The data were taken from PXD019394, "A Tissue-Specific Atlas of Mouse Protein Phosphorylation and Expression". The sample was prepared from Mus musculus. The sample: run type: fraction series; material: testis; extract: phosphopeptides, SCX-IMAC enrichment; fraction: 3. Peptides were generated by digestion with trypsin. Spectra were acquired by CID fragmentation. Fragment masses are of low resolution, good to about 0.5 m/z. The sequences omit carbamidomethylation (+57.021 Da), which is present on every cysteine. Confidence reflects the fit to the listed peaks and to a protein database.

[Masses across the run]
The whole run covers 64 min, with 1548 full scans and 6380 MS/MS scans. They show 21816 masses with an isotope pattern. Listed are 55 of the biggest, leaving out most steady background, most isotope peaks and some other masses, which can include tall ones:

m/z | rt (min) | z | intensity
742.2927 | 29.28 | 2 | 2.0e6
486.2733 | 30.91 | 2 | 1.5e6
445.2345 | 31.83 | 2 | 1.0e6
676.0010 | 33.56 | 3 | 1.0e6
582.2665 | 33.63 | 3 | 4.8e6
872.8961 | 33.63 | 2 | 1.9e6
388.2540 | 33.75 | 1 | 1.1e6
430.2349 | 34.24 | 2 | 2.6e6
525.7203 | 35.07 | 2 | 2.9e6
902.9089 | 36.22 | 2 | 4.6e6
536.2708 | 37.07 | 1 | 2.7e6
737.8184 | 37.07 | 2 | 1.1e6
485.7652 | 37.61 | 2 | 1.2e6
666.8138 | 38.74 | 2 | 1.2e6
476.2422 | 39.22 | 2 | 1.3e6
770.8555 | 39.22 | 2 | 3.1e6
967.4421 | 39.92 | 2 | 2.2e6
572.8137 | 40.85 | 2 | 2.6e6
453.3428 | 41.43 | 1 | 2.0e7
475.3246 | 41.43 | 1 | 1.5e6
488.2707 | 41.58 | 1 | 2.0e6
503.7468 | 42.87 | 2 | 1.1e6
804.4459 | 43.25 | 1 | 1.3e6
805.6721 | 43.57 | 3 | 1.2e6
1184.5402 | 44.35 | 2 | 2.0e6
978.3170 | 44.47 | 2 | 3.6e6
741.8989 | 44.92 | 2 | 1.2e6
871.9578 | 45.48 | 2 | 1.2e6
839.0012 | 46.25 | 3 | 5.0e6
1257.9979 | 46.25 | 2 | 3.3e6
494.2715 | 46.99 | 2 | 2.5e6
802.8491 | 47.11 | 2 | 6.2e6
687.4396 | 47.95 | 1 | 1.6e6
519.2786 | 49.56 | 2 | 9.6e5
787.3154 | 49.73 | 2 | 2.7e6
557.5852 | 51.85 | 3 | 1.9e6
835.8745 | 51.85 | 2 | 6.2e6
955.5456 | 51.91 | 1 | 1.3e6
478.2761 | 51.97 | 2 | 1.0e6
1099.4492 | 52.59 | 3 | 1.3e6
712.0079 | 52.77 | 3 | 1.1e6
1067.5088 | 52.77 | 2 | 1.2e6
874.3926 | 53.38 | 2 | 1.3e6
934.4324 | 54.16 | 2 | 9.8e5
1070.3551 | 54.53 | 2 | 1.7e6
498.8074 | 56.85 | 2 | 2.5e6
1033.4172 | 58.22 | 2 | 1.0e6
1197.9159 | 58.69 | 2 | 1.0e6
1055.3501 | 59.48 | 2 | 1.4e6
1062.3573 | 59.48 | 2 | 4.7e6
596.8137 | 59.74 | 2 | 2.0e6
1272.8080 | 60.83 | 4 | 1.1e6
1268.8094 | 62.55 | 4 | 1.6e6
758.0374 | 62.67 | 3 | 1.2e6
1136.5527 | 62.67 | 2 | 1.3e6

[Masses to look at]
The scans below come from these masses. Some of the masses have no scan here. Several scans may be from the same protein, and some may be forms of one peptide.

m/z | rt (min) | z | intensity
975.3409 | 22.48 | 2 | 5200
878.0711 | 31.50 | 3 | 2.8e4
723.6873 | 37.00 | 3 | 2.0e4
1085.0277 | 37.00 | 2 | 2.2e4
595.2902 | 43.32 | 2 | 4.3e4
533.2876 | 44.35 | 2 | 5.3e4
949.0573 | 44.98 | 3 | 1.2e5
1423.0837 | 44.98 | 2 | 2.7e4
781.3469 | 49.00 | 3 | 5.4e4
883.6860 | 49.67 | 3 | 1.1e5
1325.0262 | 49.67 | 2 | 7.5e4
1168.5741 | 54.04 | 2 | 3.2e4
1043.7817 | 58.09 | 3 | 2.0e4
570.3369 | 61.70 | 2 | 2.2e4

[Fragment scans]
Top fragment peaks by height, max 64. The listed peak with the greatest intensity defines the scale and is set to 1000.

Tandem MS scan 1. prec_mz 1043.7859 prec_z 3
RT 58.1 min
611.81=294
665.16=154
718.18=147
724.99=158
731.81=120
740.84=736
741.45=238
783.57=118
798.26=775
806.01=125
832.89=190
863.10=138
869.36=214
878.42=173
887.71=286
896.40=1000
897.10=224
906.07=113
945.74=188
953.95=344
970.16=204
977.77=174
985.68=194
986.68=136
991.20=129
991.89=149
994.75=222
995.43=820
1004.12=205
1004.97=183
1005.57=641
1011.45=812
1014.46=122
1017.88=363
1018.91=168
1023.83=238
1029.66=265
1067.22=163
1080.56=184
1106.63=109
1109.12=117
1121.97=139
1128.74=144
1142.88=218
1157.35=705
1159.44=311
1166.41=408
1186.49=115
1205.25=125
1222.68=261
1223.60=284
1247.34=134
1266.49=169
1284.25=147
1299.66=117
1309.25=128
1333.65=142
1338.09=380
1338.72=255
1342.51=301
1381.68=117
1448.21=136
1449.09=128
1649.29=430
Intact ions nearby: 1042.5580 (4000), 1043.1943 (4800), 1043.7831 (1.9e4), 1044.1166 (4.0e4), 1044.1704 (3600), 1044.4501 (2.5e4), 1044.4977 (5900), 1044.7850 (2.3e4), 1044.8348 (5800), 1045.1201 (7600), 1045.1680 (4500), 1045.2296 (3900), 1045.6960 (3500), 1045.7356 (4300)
Fragment matches:
- 740.84: y13++
- 798.26: y6
- 869.36: y7
- 896.40: y16++
- 953.95: y17++
- 1011.45: parent-H3PO4+++
- 1017.88: y18++
- 1067.22: y19++ or a10
- 1080.56: b20++
- 1121.97: b21-H2O++
- 1157.35: b22-H2O++
- 1166.41: b22++
- 1205.25: b11-H2O
- 1266.49: y11-H2O
- 1649.29: b15
Sequences that fit:
- S(+79.97)PVDESGDEVQDPDVPVENATAPFFEMK: moderate, 70%
- SPVDES(+79.97)GDEVQDPDVPVENATAPFFEMK: very low, 20%

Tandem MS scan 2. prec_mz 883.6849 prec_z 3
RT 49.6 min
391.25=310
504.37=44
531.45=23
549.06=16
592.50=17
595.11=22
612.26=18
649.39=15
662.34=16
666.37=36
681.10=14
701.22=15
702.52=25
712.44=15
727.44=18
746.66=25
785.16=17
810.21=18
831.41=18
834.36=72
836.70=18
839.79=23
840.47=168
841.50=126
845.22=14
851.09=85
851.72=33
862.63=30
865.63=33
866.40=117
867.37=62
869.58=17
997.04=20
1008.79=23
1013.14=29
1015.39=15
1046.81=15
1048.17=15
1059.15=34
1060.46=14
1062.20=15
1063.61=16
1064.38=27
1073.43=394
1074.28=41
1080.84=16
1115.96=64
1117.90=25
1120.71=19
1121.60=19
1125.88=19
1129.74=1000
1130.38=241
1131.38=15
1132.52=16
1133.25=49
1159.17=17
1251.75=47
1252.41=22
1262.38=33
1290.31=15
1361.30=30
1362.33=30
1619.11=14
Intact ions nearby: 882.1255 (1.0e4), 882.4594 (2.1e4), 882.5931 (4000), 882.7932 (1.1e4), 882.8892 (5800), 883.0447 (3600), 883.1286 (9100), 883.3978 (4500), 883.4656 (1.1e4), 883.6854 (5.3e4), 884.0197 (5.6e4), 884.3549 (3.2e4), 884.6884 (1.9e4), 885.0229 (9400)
Fragment matches:
- 391.25: y3
- 504.37: y4
- 531.45: y9-H3PO4++
- 840.47: y13++
- 851.09: parent-H3PO4+++
- 1008.79: b16++
- 1064.38: b17-H2O++
- 1073.43: b17++
- 1129.74: b18++
- 1133.25: b9
- 1251.75: b20++
- 1262.38: b10
- 1361.30: b11
- 1362.33: b11 13C
Sequences that fit:
- YGVYEDENYEVES(+79.97)DDEEIPFK: high, 90%

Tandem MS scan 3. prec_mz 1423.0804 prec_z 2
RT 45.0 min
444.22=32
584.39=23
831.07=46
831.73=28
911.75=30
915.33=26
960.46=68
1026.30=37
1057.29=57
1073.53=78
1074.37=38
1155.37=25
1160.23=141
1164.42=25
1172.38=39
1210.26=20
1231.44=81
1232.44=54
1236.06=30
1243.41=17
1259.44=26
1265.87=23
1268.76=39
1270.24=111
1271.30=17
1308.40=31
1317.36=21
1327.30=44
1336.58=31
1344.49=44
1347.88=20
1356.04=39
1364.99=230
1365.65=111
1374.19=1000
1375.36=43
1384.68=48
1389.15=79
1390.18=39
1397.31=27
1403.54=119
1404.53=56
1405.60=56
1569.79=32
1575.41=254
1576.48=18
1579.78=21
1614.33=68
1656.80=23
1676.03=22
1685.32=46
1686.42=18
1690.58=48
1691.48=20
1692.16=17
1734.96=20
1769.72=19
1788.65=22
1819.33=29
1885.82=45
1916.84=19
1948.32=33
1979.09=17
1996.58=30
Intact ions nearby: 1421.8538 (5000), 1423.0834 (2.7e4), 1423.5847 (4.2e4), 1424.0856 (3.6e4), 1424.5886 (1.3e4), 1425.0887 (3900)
Fragment matches:
- 444.22: y4
- 831.07: y8
- 960.46: y9
- 1026.30: b8
- 1057.29: b9-H3PO4
- 1155.37: b9
- 1160.23: y11
- 1172.38: b10-H3PO4
- 1231.44: y12
- 1232.44: y12 13C
- 1236.06: y23++
- 1270.24: b10
- 1271.30: b10 13C
- 1327.30: b11
- 1344.49: b12-H3PO4
- 1365.65: y25++
- 1374.19: parent-H3PO4++
- 1403.54: y14
- 1404.53: y14 13C
- 1575.41: y16
- 1576.48: y16 13C
- 1614.33: b14
- 1685.32: b15
- 1686.42: b15 13C
- 1690.58: y17
- 1691.48: y17 13C
- 1916.84: b18-H3PO4
- 1996.58: b18-H2O
Sequences that fit:
- NPYLLS(+79.97)EEEDGDGDASIENSDAEAPK: very high, 99%

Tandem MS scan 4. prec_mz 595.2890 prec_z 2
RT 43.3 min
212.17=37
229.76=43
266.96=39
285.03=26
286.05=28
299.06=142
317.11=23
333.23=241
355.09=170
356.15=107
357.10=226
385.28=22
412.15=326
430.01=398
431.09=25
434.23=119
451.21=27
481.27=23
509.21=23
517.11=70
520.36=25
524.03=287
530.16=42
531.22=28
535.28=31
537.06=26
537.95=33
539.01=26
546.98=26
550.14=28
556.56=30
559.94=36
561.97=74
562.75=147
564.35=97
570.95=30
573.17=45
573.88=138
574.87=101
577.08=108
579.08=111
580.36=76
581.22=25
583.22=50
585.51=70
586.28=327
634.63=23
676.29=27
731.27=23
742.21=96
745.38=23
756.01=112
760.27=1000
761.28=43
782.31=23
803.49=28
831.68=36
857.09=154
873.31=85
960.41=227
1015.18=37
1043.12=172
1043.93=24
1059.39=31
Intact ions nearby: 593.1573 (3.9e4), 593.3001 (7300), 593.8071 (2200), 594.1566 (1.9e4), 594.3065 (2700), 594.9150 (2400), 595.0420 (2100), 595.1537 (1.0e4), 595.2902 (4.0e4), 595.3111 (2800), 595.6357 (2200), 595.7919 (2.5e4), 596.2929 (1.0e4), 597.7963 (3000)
Fragment matches:
- 299.06: b3-H2O or y5++
- 317.11: b3
- 333.23: y3
- 412.15: b4-H2O
- 430.01: b4
- 431.09: b4 13C
- 434.23: y4
- 579.08: y5-H2O
- 586.28: parent-H2O++
- 742.21: y6-H2O
- 756.01: b6
- 760.27: y6
- 761.28: y6 13C
- 857.09: b7
- 873.31: y7
- 960.41: y8
- 1043.12: b9
- 1043.93: b9 13C
- 1059.39: y9
Sequences that fit:
- (+43.01)-SVSLYYTGEK: high, 90%

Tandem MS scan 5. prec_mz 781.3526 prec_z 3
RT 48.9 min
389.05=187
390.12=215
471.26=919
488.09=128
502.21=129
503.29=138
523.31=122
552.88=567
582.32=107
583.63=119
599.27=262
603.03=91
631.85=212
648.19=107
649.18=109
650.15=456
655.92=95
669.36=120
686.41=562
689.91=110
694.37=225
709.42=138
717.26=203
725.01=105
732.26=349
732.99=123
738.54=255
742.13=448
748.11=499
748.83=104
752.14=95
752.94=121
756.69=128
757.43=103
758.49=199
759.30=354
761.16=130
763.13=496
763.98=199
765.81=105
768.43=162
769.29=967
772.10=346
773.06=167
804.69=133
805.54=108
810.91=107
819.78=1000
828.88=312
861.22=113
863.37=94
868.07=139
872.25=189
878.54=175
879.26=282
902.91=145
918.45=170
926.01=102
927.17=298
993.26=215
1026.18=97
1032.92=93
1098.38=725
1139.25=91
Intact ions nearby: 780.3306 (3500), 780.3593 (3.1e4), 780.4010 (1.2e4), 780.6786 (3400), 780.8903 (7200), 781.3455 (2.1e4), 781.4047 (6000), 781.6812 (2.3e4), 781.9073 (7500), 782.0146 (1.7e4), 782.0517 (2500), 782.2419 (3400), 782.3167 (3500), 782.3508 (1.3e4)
Fragment matches:
- 390.12: a3
- 471.26: y4
- 582.32: y5-NH3
- 599.27: y5
- 669.36: y6-NH3
- 686.41: y6
- 732.26: y13++
- 748.83: parent-H3PO4+++
- 768.43: y7-NH3
- 819.78: b14-H2O++
- 828.88: b14++
- 861.22: b7-H2O
- 872.25: b15++
- 879.26: b7
- 1026.18: b8
- 1098.38: b19++
- 1139.25: b9
Sequences that fit:
- YSS(+79.97)CSTIFLDDSTVSQPNLK: very low, 30%
- YS(+79.97)SCSTIFLDDSTVSQPNLK: very low, 30%
- YSSCS(+79.97)TIFLDDSTVSQPNLK: very low, 20%
- Y(+79.97)SSCSTIFLDDSTVSQPNLK: very low, 5%
- something else: very low, 15%

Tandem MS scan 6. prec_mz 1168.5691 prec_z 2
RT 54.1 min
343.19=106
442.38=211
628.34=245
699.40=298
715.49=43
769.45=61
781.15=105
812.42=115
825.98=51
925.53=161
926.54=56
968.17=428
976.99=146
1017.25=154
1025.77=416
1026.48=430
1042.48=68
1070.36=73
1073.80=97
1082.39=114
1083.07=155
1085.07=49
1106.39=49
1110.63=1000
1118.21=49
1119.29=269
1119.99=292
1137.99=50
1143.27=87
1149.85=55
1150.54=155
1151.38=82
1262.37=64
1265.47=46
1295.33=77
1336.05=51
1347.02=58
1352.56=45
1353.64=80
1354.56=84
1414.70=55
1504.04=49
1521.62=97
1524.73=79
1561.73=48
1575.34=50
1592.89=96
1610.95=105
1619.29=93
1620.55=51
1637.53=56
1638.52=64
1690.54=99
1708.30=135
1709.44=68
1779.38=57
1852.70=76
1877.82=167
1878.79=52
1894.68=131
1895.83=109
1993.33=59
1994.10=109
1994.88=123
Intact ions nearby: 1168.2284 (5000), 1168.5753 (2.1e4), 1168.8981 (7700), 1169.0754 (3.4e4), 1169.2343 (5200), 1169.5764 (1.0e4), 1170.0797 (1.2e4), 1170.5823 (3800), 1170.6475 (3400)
Fragment matches:
- 343.19: y3
- 442.38: y4
- 628.34: y6 or b7
- 699.40: y7
- 715.49: b8
- 812.42: y8
- 925.53: y9
- 926.54: y9 13C
- 976.99: y20-H3PO4++
- 1026.48: y20++
- 1082.39: y21++
- 1118.21: y22++
- 1119.99: parent-H3PO4++
- 1353.64: y13
- 1354.56: y13 13C
- 1524.73: b15
- 1610.95: y16-H3PO4 or b17-H3PO4
- 1877.82: b19-NH3
- 1878.79: b19-NH3 13C
- 1994.10: b20
Sequences that fit:
- TALPTSGSS(+79.97)TGELELLAGEVPAR: low, 40%
- TALPTS(+79.97)GSSTGELELLAGEVPAR: very low, 25%
- TALPTSGSST(+79.97)GELELLAGEVPAR: very low, 20%
- TALPTSGS(+79.97)STGELELLAGEVPAR: very low, 10%

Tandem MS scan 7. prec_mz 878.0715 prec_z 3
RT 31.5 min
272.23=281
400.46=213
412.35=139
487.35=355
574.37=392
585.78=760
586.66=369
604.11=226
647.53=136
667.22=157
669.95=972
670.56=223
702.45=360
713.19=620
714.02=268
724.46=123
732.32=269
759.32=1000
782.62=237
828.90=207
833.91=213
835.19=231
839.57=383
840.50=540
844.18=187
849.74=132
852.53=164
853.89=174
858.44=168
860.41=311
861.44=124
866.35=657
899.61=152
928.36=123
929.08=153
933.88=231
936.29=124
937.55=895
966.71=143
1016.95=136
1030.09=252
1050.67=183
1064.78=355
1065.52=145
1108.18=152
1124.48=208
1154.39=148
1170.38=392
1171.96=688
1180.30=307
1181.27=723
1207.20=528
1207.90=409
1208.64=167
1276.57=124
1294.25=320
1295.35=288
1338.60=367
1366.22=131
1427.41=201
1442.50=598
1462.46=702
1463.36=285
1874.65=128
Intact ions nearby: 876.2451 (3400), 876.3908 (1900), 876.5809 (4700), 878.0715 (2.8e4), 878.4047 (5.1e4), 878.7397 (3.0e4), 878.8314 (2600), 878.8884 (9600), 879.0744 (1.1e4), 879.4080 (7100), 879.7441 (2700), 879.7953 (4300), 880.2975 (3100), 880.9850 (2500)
Fragment matches:
- 272.23: y2
- 487.35: y4
- 574.37: y5
- 585.78: y13++
- 604.11: b13++
- 647.53: b15-H3PO4++ or b14++
- 669.95: y15++
- 702.45: y7
- 713.19: y16++ or y24+++
- 759.32: y8
- 852.53: b19++
- 858.44: y9
- 928.36: y21++ or b21-H2O++
- 936.29: b10
- 937.55: b21++
- 1030.09: b24++
- 1065.52: b11
- 1170.38: y13
- 1171.96: b27-H2O++
- 1181.27: b27++
- 1207.20: b13
- 1294.25: b14
- 1295.35: b14 13C
- 1338.60: y15
- 1462.46: b16
- 1463.36: b16 13C
Sequences that fit:
- (+42.01)-ASGS(+79.97)AGKPTGEAASPAPGSAVGGASSQPR: low, 50%
- (+42.01)-AS(+79.97)GSAGKPTGEAASPAPGSAVGGASSQPR: low, 40%
- (+42.01)-ASGSAGKPT(+79.97)GEAASPAPGSAVGGASSQPR: very low, 5%

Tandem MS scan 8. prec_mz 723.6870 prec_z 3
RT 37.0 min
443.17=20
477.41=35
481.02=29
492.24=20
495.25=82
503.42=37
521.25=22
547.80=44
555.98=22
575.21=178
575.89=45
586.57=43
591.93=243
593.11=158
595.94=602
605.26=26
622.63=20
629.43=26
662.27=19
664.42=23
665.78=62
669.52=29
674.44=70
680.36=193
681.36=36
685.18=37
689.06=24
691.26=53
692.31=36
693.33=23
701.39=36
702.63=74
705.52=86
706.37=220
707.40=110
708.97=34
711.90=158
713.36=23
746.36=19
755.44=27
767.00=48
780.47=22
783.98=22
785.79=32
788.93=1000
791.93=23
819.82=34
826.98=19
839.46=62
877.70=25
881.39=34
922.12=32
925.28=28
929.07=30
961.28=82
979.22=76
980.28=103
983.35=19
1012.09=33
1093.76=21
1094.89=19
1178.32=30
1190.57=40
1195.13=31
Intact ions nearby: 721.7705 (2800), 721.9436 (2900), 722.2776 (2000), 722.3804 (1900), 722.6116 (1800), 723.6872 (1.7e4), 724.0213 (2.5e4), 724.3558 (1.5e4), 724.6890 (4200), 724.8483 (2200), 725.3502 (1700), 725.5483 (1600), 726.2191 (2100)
Fragment matches:
- 492.24: b5
- 495.25: b6-H3PO4
- 575.21: b6-H2O
- 595.94: y11++
- 701.39: y6
- 788.93: y15++
- 839.46: y16++
- 961.28: b19++ or b10-H2O
- 979.22: b10
- 1190.57: y11
Sequences that fit:
- GAS(+79.97)PVTPSTTPPPPTDPQLTK: high, 90%

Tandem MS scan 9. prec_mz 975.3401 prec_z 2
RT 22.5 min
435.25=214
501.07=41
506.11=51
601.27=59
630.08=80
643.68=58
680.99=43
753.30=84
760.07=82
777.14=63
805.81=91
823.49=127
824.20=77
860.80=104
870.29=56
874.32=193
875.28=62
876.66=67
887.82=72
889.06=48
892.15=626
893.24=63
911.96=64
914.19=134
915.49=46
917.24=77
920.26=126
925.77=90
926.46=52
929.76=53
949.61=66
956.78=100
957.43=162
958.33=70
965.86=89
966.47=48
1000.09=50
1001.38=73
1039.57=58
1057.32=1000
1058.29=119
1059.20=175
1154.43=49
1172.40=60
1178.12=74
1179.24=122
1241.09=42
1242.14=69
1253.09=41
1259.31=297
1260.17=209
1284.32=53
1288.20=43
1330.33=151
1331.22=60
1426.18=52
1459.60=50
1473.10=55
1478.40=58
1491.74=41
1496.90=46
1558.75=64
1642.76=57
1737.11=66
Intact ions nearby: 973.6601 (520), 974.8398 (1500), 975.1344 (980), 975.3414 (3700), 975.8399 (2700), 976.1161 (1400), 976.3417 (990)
Fragment matches: -
Sequences that fit: unidentified

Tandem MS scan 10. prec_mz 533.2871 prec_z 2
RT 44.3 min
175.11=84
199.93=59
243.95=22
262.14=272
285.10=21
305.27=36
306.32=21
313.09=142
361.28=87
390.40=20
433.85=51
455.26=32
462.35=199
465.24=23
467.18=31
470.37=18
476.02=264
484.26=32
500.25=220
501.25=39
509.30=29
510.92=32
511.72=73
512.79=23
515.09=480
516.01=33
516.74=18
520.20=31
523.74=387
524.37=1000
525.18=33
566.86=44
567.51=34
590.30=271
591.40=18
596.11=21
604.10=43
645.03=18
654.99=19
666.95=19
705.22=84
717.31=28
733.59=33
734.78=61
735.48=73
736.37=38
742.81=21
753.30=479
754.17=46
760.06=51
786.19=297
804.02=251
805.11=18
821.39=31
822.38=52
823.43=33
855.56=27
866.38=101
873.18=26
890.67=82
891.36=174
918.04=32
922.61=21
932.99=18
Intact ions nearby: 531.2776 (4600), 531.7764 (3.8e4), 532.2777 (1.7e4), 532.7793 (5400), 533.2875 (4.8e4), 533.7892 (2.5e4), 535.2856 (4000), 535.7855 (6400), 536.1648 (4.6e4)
Fragment matches:
- 175.11: y1
- 199.93: b2
- 262.14: y2
- 285.10: a3
- 313.09: b3
- 361.28: y3
- 462.35: y4
- 476.02: b4
- 524.37: parent-H2O++
- 590.30: y5
- 591.40: y5 13C
- 604.10: b5
- 705.22: b6
- 753.30: y6
- 754.17: y6 13C
- 786.19: b7-H2O
- 866.38: y7
- 891.36: b8
Sequences that fit:
- (+43.01)-GVLYQTVSR: high, 90%

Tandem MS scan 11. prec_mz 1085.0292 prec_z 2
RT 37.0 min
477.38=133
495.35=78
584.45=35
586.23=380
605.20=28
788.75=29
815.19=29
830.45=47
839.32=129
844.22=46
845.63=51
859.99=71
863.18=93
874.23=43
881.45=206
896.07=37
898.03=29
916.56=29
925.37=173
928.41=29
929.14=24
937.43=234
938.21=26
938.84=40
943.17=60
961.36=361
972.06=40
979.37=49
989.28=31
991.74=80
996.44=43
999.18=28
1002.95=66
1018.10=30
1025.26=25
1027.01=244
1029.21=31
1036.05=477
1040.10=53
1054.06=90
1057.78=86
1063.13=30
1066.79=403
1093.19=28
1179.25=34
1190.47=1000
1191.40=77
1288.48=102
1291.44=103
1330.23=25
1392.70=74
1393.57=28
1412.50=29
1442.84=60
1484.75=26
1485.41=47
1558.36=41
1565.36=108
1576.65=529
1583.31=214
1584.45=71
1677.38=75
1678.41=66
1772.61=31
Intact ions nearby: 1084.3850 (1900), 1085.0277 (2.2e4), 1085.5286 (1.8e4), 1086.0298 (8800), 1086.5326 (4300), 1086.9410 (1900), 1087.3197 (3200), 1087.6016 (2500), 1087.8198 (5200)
The same neutral mass as scan 8, at another charge and at about the same time. Recurring here: that scan's y11, y15++ and y16++.
Fragment matches:
- 495.35: b6-H3PO4
- 586.23: y5
- 788.75: y15++
- 839.32: y16++
- 881.45: b10-H3PO4 or y8-H2O
- 937.43: y18++
- 961.36: b10-H2O
- 972.06: y19-H3PO4++
- 996.44: y9
- 1036.05: parent-H3PO4++
- 1190.47: y11
- 1191.40: y11 13C
- 1291.44: y12
- 1392.70: y13
- 1393.57: y13 13C
- 1485.41: b16-H3PO4
- 1565.36: b16-H2O
- 1576.65: y15
- 1583.31: b16
- 1584.45: b16 13C
Sequences that fit:
- GAS(+79.97)PVTPSTTPPPPTDPQLTK: high, 95%

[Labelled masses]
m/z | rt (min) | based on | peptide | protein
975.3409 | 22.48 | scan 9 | no label | -
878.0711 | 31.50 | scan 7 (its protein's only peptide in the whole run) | (+42.01)-ASGS(+79.97)AGKPTGEAASPAPGSAVGGASSQPR (site uncertain) | Tlnrd1 (rests on one peptide)
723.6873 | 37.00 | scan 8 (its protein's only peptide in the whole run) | GAS(+79.97)PVTPSTTPPPPTDPQLTK | Cep170b (rests on one peptide)
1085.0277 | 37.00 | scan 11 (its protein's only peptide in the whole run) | GAS(+79.97)PVTPSTTPPPPTDPQLTK | Cep170b (rests on one peptide)
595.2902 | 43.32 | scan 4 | (+43.01)-SVSLYYTGEK | Ncl
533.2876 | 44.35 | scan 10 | (+43.01)-GVLYQTVSR | Col6a1
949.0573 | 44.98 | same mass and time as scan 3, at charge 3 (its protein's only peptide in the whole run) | NPYLLS(+79.97)EEEDGDGDASIENSDAEAPK | Nemf (rests on one peptide)
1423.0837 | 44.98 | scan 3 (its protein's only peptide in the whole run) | NPYLLS(+79.97)EEEDGDGDASIENSDAEAPK | Nemf (rests on one peptide)
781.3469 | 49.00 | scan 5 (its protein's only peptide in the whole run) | YSS(+79.97)CSTIFLDDSTVSQPNLK (site uncertain) | Ccny (rests on one peptide)
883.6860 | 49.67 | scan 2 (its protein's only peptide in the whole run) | YGVYEDENYEVES(+79.97)DDEEIPFK | Rnf113a2 (rests on one peptide)
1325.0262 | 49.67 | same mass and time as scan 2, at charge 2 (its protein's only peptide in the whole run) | YGVYEDENYEVES(+79.97)DDEEIPFK | Rnf113a2 (rests on one peptide)
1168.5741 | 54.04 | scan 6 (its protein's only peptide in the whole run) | TALPTSGSS(+79.97)TGELELLAGEVPAR (site uncertain) | Epn1 (rests on one peptide)
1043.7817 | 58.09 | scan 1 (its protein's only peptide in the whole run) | S(+79.97)PVDESGDEVQDPDVPVENATAPFFEMK (site uncertain) | Palld (rests on one peptide)
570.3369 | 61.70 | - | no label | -